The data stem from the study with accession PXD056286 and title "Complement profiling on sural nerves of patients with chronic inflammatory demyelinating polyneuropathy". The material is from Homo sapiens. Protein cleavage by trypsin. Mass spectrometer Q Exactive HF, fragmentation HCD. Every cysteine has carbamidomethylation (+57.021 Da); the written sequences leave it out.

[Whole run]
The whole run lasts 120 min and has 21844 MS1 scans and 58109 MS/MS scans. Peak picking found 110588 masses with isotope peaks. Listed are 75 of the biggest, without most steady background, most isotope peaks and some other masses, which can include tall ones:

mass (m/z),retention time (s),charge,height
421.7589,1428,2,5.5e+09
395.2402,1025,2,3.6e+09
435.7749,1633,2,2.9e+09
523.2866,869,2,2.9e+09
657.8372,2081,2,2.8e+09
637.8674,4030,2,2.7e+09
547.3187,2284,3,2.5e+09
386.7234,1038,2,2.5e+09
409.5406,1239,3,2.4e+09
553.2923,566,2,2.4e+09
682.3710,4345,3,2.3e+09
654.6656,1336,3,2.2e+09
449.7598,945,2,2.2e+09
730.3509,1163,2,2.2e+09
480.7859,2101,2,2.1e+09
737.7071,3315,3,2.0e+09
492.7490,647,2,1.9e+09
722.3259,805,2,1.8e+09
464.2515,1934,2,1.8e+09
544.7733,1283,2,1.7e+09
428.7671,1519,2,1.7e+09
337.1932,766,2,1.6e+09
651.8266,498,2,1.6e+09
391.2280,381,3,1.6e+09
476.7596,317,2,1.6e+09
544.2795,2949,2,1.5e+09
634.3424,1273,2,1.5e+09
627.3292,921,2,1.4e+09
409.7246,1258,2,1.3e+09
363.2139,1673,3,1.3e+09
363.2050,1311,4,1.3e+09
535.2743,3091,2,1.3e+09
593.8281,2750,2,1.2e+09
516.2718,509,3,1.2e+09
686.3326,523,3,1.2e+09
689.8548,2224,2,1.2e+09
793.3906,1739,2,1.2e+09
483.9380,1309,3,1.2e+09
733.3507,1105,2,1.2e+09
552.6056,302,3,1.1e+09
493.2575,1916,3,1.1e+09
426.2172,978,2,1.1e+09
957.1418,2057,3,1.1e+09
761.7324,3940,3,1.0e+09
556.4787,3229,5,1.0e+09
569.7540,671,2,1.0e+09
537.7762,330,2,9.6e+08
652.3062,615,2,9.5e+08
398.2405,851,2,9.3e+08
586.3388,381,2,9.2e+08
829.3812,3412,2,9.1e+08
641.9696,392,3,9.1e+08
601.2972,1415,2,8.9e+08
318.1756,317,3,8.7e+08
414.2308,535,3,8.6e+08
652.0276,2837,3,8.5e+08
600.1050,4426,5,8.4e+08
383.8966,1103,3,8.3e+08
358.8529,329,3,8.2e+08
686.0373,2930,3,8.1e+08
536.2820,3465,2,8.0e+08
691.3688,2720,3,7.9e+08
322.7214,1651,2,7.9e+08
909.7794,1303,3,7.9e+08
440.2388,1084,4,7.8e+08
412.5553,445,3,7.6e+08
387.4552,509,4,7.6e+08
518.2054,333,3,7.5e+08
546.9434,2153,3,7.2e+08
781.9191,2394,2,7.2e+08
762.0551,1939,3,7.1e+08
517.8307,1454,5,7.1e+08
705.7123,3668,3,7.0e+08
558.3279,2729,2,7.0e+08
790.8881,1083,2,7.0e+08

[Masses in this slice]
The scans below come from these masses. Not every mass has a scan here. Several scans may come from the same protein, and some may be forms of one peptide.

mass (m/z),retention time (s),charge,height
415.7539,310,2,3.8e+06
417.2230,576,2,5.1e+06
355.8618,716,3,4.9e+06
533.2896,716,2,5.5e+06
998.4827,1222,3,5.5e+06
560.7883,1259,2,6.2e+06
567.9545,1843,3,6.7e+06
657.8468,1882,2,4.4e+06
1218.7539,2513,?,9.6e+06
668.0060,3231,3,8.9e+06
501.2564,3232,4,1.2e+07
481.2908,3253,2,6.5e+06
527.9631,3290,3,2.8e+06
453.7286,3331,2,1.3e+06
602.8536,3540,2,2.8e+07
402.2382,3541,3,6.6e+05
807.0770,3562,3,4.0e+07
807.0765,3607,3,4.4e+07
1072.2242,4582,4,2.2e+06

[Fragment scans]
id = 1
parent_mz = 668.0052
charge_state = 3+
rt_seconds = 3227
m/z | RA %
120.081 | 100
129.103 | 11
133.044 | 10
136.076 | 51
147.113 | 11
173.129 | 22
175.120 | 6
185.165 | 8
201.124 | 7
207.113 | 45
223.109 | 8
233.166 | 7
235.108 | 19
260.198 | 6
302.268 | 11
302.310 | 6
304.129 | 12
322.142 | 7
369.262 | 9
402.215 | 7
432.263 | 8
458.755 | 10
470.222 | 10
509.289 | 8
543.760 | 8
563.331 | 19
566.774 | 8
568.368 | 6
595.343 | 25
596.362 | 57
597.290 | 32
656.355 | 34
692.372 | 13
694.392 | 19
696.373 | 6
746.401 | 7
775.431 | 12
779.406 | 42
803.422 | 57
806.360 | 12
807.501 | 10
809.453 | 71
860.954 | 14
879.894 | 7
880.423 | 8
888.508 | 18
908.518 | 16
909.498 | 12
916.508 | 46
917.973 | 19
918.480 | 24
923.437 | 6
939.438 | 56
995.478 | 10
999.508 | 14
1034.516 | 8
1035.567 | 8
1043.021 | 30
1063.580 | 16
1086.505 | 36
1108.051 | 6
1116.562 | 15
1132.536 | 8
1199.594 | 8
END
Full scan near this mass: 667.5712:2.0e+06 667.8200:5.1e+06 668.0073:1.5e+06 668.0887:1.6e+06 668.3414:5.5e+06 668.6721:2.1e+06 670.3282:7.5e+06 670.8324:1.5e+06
Match: RPPSAFFLFCSEYRPK (confidence 99%)
From: High mobility group protein B1 (HMGB1, P09429)
Marked peaks: Imm-F at 120.081, y1-H2O at 129.103, Imm-C(cam) at 133.044, Imm-Y at 136.076, y1 at 147.113, b7^2 at 402.215, b8^2 at 458.755, y7^2 at 470.222, b5 at 509.289, y8^2 at 543.760, y4 at 563.331, b6 at 656.355, y5 at 692.372, a7 at 775.431, y6 at 779.406, b7 at 803.422, a8 at 888.508, b8 at 916.508, y7 at 939.438, b9 at 1063.580, y8 at 1086.505, y9 at 1199.594
Probably co-isolated: LVRPEVDVM(ox)CTAFHDNEETFLK (4+), giving y2 at 260.198, b3 at 369.262, b7 at 809.453, b8 at 908.518, y9 at 1132.536

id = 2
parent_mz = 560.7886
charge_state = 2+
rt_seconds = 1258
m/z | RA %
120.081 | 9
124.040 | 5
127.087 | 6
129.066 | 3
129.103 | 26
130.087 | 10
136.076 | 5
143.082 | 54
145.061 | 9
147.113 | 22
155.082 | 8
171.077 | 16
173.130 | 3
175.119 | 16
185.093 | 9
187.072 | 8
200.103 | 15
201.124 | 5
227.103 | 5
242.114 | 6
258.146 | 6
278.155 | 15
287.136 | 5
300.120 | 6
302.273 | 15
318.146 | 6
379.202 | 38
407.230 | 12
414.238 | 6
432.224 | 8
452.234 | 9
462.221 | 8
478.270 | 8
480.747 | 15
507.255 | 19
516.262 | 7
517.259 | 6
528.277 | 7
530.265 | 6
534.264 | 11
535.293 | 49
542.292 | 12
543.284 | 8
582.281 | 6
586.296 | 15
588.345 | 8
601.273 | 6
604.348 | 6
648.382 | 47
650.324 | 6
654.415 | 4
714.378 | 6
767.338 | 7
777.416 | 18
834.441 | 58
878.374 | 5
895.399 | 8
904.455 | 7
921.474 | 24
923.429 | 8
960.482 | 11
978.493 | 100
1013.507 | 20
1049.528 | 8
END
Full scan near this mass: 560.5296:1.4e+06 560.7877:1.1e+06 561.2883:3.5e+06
Match: AAGSGELGVTMK (confidence 99%)
From: Filamin-B (FLNB, O75369)
Marked peaks: internal AG at 129.066, y1-H2O at 129.103, y1-NH3 at 130.087, b2 at 143.082, internal GS at 145.061, y1 at 147.113, internal VT-CO at 173.130, internal GE at 187.072, b3 at 200.103, internal VT at 201.124, internal GVT at 258.146, y2 at 278.155, b4 at 287.136, y3 at 379.202, y9-H2O^2 at 452.234, y4 at 478.270, y10-H2O^2 at 480.747, y11-H2O^2 at 516.262, y5 at 535.293, y6 at 648.382, y7 at 777.416, y8 at 834.441, y9-NH3 at 904.455, y9 at 921.474, y10-H2O at 960.482, y10 at 978.493, y11 at 1049.528

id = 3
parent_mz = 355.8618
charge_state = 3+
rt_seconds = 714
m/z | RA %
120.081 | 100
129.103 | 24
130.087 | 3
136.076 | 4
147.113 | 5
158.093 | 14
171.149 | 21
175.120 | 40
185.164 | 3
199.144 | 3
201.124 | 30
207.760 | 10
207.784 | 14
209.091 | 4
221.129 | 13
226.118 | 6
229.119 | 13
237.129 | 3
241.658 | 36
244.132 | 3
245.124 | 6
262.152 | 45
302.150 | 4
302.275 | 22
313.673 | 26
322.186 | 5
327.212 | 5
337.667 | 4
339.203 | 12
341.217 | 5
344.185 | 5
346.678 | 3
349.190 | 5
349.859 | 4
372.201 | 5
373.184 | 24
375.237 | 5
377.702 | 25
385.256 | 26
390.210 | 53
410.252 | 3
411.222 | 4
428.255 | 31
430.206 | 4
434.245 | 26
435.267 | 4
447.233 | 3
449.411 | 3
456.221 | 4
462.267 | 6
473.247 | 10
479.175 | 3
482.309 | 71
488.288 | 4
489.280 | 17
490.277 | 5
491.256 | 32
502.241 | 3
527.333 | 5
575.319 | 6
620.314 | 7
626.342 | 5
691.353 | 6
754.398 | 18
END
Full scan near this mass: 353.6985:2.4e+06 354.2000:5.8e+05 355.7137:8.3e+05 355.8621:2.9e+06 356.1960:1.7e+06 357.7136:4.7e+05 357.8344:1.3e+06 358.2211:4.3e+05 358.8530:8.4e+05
Match: DKLAFTQSR (confidence 99%)
From: Laminin subunit alpha-4 (LAMA4, Q16363)
Marked peaks: Imm-F at 120.081, y1-NH3 at 158.093, y1 at 175.120, b2-H2O at 226.118, y4-H2O^2 at 237.129, b2 at 244.132, y2-NH3 at 245.124, y2 at 262.152, b3-H2O at 339.203, y6-NH3^2 at 346.678, precursor-H2O^3 at 349.859, y3-H2O at 372.201, y3-NH3 at 373.184, y3 at 390.210, b4-NH3 at 411.222, b4 at 428.255, y4-H2O at 473.247, y4 at 491.256, b5 at 575.319, y5-H2O at 620.314, y6-H2O at 691.353

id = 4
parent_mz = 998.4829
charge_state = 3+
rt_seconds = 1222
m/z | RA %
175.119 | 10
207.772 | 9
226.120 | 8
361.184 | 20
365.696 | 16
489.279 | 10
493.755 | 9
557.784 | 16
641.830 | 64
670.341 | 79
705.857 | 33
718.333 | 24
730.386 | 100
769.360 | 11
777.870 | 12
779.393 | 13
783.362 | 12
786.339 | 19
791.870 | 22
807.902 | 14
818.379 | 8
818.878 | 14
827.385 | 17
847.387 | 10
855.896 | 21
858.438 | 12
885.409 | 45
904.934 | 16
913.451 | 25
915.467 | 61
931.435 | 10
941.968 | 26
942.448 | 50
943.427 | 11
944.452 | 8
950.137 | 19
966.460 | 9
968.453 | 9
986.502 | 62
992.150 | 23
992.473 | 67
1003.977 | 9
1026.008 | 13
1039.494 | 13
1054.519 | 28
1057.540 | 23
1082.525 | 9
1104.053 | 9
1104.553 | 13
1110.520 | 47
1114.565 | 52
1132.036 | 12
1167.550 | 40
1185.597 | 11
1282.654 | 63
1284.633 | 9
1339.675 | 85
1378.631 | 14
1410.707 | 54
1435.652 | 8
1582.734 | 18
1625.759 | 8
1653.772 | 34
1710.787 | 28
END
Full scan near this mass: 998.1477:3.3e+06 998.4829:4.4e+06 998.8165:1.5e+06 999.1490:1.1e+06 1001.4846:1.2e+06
Match: no peptide assigned

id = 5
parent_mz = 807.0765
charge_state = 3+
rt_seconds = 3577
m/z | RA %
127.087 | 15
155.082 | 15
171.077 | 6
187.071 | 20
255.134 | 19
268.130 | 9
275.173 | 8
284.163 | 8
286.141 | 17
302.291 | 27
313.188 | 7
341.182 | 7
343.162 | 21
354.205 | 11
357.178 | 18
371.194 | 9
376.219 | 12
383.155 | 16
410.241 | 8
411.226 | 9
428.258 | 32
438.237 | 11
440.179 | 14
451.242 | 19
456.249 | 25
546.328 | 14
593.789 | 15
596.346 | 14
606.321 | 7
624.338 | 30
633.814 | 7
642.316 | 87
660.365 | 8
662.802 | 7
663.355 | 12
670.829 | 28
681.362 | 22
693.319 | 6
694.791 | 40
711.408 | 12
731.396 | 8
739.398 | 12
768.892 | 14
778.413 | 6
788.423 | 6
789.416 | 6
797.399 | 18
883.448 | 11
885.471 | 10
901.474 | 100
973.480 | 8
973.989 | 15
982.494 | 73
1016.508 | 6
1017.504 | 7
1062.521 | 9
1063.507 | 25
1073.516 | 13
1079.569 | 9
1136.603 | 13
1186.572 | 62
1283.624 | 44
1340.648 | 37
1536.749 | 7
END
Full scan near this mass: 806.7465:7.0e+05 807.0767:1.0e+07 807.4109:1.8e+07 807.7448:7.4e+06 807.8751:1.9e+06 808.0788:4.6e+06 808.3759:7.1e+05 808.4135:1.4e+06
Match: unassigned

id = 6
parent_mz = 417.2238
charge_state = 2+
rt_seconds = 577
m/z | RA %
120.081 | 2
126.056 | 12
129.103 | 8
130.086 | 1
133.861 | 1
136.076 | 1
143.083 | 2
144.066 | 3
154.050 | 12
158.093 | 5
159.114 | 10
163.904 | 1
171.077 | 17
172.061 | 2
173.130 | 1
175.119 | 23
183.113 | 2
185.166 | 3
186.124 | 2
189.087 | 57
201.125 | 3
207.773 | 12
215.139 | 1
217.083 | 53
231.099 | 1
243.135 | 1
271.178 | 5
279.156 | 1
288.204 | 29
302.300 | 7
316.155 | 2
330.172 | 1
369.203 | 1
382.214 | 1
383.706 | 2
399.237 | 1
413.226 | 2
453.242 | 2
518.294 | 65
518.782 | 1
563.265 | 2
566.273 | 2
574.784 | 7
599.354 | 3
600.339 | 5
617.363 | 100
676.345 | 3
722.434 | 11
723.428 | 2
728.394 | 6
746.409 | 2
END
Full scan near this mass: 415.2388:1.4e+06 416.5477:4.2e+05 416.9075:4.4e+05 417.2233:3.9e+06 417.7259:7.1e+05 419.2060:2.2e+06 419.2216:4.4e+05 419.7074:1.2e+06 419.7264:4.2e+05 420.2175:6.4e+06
Match: SEVTELR (confidence 99%)
From: Keratin, type I cytoskeletal 16 (KRT16, P08779) (or a close relative), a common contaminant
Marked peaks: y1-NH3 at 158.093, internal VT-CO at 173.130, y1 at 175.119, internal VT-H2O at 183.113, a2 at 189.087, internal VT at 201.125, internal EL-CO at 215.139, b2 at 217.083, internal TE at 231.099, internal EL at 243.135, y2-NH3 at 271.178, y2 at 288.204, b3 at 316.155, y3-H2O at 399.237, y4 at 518.294, y5-H2O at 599.354, y5-NH3 at 600.339, y5 at 617.363, y6-H2O at 728.394, y6 at 746.409

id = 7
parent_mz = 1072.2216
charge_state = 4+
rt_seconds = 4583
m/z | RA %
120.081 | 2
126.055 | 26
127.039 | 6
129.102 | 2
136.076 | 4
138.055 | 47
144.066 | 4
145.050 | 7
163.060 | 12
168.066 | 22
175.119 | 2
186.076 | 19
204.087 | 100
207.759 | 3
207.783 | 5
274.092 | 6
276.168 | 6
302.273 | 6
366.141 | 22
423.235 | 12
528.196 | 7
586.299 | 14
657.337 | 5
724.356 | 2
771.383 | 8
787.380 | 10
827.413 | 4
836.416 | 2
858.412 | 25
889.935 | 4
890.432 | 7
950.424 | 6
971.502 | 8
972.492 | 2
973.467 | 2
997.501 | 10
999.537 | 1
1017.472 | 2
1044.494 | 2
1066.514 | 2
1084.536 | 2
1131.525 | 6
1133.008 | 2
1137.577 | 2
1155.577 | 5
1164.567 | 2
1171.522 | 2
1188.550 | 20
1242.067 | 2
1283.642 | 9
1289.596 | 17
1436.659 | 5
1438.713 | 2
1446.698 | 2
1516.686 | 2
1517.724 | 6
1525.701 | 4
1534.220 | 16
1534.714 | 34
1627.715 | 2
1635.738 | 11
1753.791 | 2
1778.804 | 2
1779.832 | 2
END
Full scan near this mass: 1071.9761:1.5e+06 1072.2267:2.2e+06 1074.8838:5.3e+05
Match: KFYFGGSPISAQYAN(HexNAc2Hex5)FTGCISNAYFTR picked at isotope +2 (confidence 90%)
From: Laminin subunit alpha-4 (LAMA4, Q16363)
Marked peaks: Imm-F at 120.081, Imm-Y at 136.076, HexNAc fragment oxonium at 138.055, HexNAc fragment oxonium at 144.066, HexNAc-2H2O oxonium at 168.066, y1 at 175.119, HexNAc-H2O oxonium at 186.076, HexNAc oxonium at 204.087, b2 at 276.168, HexHexNAc oxonium at 366.141, y3 at 423.235, Hex2HexNAc oxonium at 528.196, b4 at 586.299, y5 at 657.337, y6 at 771.383, b7 at 787.380, y7 at 858.412, b16^2 at 889.935, b16^2 iso1 at 890.432, y8 at 971.502, b9 at 997.501, b10 at 1084.536, y9 at 1131.525, b11-H2O at 1137.577, b11 at 1155.577, y10-NH3 at 1171.522, y10 at 1188.550, b12 at 1283.642, y11 at 1289.596, y12 at 1436.659, b13 at 1446.698, b14 at 1517.724, Y0^2 at 1534.220, Y0^2 iso1 at 1534.714, Y1^2 at 1635.738

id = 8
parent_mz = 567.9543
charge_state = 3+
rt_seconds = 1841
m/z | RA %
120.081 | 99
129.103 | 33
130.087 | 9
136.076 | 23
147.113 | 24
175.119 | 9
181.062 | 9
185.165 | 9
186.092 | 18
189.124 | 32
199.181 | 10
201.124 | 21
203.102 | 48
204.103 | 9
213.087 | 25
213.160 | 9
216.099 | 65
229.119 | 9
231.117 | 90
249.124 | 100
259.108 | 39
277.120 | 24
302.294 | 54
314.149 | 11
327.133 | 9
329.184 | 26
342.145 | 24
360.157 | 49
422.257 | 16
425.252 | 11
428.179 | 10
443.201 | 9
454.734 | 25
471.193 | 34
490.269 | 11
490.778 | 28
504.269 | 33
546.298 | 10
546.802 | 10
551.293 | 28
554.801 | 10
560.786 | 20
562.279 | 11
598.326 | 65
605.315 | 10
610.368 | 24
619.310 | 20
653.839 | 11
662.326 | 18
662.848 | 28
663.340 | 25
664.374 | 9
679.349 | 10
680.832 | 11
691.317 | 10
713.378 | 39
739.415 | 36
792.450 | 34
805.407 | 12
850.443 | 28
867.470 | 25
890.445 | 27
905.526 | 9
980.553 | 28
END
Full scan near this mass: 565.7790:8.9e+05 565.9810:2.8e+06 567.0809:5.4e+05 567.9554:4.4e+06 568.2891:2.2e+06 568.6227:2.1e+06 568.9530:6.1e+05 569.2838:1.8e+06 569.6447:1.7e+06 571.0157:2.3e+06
Match: EFTESQLQEGKHVIG (confidence 99%)
From: Transgelin (TAGLN, Q01995)
Marked peaks: Imm-F at 120.081, internal VI-CO at 185.165, y2 at 189.124, internal VI at 213.160, internal SQ at 216.099, a2 at 249.124, b2-H2O at 259.108, b2 at 277.120, internal SQL at 329.184, b3-H2O at 360.157, y4 at 425.252, y9^2 at 490.778, y10-NH3^2 at 546.298, y10-NH3^2 iso1 at 546.802, precursor-NH3^3 at 562.279, y11^2 at 598.326, y6 at 610.368, y12-H2O^2 at 653.839, y12^2 at 662.848, y13^2 at 713.378, y7 at 739.415, b14-NH3^2 at 805.407, y8-NH3 at 850.443, y8 at 867.470, y9 at 980.553

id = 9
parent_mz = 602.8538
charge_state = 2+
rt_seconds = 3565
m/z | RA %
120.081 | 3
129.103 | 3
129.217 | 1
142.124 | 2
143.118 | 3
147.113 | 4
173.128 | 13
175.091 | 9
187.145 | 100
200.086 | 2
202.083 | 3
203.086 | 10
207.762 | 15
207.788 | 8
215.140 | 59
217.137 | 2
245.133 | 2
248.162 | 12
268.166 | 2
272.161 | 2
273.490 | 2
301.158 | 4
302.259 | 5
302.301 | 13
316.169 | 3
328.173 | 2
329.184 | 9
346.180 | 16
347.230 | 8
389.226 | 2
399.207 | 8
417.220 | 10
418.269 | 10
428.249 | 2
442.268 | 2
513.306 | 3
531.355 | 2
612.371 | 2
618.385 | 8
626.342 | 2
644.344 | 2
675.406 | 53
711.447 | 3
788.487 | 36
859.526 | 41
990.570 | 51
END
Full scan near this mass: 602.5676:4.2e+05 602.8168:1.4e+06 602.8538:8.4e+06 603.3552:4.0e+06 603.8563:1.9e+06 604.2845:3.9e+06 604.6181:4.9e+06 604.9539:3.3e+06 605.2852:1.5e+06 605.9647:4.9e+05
Match: TLMALGSLAVTK (confidence 99%)
From: Transgelin (TAGLN, Q01995)
Marked peaks: y1-H2O at 129.103, y1 at 147.113, internal MA-CO at 175.091, a2 at 187.145, internal MA at 203.086, b2 at 215.140, internal LM-CO at 217.137, internal LM at 245.133, y2 at 248.162, internal SLA at 272.161, internal LMA at 316.169, b3-H2O at 328.173, internal ALGS at 329.184, b3 at 346.180, y3 at 347.230, a4 at 389.226, b4-H2O at 399.207, b4 at 417.220, y4 at 418.269, y5 at 531.355, y6 at 618.385, y7 at 675.406, y8 at 788.487, y9 at 859.526, y10 at 990.570

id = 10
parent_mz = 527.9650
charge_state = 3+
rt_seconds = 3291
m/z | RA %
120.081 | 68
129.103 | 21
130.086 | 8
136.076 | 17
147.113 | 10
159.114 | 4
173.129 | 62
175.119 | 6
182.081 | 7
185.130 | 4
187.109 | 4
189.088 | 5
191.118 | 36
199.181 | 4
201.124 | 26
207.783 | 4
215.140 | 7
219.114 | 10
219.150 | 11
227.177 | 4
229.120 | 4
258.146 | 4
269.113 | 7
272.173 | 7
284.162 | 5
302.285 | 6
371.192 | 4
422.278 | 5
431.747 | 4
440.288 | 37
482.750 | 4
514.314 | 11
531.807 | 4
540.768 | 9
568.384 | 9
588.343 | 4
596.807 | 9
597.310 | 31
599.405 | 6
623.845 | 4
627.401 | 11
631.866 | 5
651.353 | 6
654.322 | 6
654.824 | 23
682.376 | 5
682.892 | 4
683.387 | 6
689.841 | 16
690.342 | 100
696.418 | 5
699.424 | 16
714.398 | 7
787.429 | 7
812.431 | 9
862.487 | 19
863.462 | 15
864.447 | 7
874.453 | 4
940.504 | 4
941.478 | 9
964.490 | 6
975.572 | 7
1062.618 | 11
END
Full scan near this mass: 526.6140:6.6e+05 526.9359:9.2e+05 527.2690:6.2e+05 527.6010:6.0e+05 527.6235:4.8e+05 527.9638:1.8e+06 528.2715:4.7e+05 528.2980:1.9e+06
Match: AFTSLSLYMKPPVK (confidence 99%)
From: Laminin subunit alpha-4 (LAMA4, Q16363)
Marked peaks: Imm-F at 120.081, y1-H2O at 129.103, y1-NH3 at 130.086, Imm-Y at 136.076, y1 at 147.113, a2 at 191.118, b2 at 219.114, y4-H2O at 422.278, y7^2 at 431.747, y4 at 440.288, y9^2 at 531.807, y5 at 568.384, y10^2 at 588.343, y11^2 at 631.866, y6 at 699.424, y7 at 862.487, y8 at 975.572, y9 at 1062.618

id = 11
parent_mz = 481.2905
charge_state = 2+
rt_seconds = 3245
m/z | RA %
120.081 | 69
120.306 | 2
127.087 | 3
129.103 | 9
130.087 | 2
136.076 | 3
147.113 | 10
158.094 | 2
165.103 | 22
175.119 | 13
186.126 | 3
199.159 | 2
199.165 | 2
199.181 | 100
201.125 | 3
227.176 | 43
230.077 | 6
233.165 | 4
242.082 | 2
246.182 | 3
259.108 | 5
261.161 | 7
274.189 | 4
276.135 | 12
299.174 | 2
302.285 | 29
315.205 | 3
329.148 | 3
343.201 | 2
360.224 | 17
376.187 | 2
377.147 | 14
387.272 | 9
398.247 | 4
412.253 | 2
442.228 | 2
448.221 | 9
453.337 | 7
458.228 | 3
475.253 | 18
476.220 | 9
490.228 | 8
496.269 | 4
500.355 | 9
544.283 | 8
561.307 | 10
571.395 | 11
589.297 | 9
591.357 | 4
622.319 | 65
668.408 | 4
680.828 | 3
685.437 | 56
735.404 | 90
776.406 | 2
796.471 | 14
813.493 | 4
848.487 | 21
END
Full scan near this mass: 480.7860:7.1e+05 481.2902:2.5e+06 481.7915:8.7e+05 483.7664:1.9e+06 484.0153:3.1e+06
Match: FQNALLVR picked at isotope +1 (confidence 90%)
From: Albumin (ALB, P02768)
Marked peaks: Imm-F at 120.081, y1-NH3 at 158.094, y1 at 175.119, b2-NH3 at 259.108, y2 at 274.189, b2 at 276.135, internal NAL at 299.174, y3 at 387.272, internal NALL at 412.253, y4 at 500.355, y5 at 571.395, y6-NH3 at 668.408, y6 at 685.437, y7-NH3 at 796.471, y7 at 813.493

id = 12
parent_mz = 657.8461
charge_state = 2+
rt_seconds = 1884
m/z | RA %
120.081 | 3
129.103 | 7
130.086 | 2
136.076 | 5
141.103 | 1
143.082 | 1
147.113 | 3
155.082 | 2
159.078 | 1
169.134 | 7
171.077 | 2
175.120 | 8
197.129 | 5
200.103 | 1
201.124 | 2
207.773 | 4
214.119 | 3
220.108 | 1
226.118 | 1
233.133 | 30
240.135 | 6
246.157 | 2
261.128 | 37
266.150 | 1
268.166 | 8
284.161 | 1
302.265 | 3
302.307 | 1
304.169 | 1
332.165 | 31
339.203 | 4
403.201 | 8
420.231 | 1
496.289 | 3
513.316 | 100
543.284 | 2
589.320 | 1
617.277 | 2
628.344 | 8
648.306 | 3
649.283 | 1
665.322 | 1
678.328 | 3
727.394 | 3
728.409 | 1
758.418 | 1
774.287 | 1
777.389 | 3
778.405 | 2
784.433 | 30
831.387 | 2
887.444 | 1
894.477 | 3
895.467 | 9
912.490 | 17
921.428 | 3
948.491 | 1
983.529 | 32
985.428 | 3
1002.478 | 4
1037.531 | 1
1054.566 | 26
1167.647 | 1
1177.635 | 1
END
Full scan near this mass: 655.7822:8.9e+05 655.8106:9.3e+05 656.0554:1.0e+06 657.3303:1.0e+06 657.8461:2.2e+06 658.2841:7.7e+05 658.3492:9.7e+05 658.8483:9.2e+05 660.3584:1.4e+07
Match: M(ox)LAAQGVDPGLAR (confidence 99%)
From: Thymidine phosphorylase (TYMP, P19971)
Marked peaks: internal AA at 143.082, internal PG at 155.082, y1 at 175.120, b2-CH4SO at 197.129, internal AQ at 200.103, a2 at 233.133, y2 at 246.157, b2 at 261.128, b3-CH4SO at 268.166, a3 at 304.169, b3 at 332.165, b4-CH4SO at 339.203, b4 at 403.201, y5-NH3 at 496.289, y5 at 513.316, y6 at 628.344, y8 at 784.433, y9-H2O at 894.477, y9-NH3 at 895.467, y9 at 912.490, y10 at 983.529, y11-NH3 at 1037.531, y11 at 1054.566, y12 at 1167.647

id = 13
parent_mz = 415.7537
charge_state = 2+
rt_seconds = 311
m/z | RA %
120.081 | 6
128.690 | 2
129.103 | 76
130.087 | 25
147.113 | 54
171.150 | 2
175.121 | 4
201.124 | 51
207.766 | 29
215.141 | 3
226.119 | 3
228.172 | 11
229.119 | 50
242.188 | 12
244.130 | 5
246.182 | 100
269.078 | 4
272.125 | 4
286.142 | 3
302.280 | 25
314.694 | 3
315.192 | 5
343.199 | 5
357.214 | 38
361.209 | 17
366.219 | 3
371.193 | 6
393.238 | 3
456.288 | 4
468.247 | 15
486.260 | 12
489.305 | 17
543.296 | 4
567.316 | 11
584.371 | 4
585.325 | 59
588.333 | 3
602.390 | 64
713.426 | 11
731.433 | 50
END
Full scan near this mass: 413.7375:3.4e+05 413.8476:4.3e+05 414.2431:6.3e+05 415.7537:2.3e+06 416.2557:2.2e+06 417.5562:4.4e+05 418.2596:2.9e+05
Match: VEIKDVK (confidence 99%)
From: Stomatin (STOM, P27105)
Marked peaks: y1-H2O at 129.103, y1-NH3 at 130.087, y1 at 147.113, a2 at 201.124, y2-H2O at 228.172, b2 at 229.119, internal IK at 242.188, internal KD at 244.130, y2 at 246.182, y3-H2O at 343.199, y6-H2O^2 at 357.214, y3 at 361.209, y6^2 at 366.219, internal EIKD at 486.260, y4 at 489.305, b5-H2O at 567.316, b5 at 585.325, y5 at 602.390, y6-H2O at 713.426, y6 at 731.433

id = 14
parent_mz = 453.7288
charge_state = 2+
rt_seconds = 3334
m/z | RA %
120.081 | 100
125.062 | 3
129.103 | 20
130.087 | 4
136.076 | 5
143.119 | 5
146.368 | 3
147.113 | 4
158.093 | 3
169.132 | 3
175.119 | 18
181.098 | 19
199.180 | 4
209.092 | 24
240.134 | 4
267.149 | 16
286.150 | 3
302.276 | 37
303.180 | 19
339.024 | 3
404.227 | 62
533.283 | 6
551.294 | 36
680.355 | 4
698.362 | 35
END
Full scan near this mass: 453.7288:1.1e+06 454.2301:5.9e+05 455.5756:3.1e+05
Match: (pyro)-QPFFTQR (confidence 99%)
From: Laminin subunit alpha-4 (LAMA4, Q16363)
Marked peaks: Imm-F at 120.081, y1-NH3 at 158.093, y1 at 175.119, a2 at 181.098, b2 at 209.092, y2-NH3 at 286.150, y2 at 303.180, y3 at 404.227, y4-H2O at 533.283, y4 at 551.294, y5-H2O at 680.355, y5 at 698.362

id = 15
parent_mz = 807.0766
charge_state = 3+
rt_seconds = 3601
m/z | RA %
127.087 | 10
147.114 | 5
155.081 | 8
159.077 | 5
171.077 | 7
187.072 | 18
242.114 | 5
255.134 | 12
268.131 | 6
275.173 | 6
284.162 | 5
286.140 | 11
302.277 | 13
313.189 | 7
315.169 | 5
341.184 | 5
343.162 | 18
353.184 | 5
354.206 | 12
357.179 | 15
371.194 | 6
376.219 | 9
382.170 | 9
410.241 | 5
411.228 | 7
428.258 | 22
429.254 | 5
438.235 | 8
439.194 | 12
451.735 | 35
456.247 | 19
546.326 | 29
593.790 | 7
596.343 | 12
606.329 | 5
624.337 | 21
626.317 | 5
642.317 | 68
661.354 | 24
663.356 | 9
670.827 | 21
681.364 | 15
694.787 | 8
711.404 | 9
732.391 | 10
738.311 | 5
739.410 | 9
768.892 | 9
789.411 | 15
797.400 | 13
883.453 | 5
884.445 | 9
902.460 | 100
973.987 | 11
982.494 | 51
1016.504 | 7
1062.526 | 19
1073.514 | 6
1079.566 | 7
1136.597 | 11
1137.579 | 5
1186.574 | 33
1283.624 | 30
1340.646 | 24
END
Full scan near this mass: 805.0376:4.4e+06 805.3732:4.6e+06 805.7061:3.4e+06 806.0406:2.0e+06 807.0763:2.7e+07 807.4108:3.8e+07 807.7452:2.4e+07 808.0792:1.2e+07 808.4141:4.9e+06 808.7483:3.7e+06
Match: unidentified

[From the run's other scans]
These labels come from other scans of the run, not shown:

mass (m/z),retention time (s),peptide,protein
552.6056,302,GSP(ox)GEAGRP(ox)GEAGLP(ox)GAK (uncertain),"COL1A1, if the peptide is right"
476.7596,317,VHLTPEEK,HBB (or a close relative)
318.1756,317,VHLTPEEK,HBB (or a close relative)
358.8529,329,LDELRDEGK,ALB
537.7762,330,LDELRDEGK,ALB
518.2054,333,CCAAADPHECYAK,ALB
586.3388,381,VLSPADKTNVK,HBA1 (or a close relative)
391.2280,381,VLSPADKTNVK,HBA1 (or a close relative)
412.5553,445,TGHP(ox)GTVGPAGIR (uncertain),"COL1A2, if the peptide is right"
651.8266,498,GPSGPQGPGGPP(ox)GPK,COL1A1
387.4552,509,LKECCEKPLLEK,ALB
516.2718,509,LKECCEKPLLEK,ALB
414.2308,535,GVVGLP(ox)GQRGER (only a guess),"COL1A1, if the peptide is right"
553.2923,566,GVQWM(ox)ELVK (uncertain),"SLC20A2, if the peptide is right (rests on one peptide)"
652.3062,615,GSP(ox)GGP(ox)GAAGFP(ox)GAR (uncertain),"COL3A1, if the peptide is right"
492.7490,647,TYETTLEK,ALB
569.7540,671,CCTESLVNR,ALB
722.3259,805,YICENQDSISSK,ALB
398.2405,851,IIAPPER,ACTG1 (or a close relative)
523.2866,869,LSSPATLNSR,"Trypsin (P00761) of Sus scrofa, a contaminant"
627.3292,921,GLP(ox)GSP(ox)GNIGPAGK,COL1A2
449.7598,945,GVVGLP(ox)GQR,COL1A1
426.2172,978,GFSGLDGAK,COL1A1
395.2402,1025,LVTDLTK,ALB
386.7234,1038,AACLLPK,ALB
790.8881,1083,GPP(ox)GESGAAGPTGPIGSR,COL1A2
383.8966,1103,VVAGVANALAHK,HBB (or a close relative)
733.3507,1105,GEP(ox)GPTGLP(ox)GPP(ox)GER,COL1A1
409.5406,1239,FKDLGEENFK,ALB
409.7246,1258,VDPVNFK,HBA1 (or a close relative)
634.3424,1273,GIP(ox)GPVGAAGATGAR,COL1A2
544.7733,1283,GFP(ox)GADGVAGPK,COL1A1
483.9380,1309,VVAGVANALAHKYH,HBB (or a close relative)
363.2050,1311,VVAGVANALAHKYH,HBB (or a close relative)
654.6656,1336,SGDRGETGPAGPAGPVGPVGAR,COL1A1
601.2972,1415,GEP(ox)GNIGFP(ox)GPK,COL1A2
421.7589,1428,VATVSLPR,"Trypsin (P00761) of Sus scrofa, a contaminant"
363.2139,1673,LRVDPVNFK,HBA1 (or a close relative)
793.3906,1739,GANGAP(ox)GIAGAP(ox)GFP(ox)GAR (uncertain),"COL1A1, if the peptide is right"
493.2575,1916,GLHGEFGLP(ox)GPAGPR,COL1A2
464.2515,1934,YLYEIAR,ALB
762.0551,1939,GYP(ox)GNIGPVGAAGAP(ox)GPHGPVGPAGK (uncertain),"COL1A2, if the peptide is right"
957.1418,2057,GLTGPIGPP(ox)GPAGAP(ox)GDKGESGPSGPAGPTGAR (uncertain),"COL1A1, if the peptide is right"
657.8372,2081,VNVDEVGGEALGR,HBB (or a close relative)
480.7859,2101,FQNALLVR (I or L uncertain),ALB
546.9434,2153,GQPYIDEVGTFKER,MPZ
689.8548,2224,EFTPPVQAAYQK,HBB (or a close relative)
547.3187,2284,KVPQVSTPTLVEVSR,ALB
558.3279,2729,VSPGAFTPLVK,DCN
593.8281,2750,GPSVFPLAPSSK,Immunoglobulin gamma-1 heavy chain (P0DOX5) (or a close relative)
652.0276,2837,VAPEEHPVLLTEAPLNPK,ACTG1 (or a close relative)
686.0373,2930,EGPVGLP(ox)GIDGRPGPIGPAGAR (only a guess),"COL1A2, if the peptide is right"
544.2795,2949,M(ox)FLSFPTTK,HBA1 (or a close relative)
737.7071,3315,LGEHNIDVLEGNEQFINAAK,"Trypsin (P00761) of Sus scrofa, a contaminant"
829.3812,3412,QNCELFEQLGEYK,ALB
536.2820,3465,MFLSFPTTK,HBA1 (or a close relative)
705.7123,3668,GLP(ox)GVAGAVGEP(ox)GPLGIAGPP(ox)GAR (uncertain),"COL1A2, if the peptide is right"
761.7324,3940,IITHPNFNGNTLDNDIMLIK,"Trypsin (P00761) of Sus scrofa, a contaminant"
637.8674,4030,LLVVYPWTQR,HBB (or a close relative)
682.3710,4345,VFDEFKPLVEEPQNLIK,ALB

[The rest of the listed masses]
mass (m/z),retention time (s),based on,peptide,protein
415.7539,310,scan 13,VEIKDVK,STOM
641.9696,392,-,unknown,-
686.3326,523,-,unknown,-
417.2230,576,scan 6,SEVTELR,"KRT16 (or a close relative), a contaminant"
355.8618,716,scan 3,DKLAFTQSR,LAMA4
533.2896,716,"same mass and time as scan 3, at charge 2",DKLAFTQSR,LAMA4
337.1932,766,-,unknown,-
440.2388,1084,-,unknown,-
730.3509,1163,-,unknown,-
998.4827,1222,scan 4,unknown,-
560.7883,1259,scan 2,AAGSGELGVTMK,FLNB
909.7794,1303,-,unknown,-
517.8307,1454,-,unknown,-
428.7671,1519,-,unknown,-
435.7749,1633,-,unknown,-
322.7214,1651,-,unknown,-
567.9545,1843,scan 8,EFTESQLQEGKHVIG,TAGLN
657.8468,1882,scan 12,M(ox)LAAQGVDPGLAR,TYMP
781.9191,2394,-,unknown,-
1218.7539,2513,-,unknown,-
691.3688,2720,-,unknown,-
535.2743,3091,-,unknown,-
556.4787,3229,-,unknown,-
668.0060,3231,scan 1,RPPSAFFLFCSEYRPK,HMGB1
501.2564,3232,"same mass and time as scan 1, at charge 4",RPPSAFFLFCSEYRPK,HMGB1
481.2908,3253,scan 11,FQNALLVR picked at isotope +1,ALB
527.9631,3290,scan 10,AFTSLSLYMKPPVK,LAMA4
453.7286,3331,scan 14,(pyro)-QPFFTQR,LAMA4
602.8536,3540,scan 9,TLMALGSLAVTK,TAGLN
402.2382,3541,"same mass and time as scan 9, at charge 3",TLMALGSLAVTK,TAGLN
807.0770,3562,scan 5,unknown,-
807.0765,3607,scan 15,unknown,-
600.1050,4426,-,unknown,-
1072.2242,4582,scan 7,KFYFGGSPISAQYAN(HexNAc2Hex5)FTGCISNAYFTR picked at isotope +2,LAMA4

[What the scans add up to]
- Scans 3, 7, 10 and 14: 4 peptides of Laminin subunit alpha-4 (LAMA4, Q16363). These scans cover residues 434-440, 857-870, 1038-1046 and 1352-1378 of its 1823 residues.
- Scans 8 and 9: 2 peptides of Transgelin (TAGLN, Q01995). These scans cover residues 129-140 and 162-176 of its 201 residues.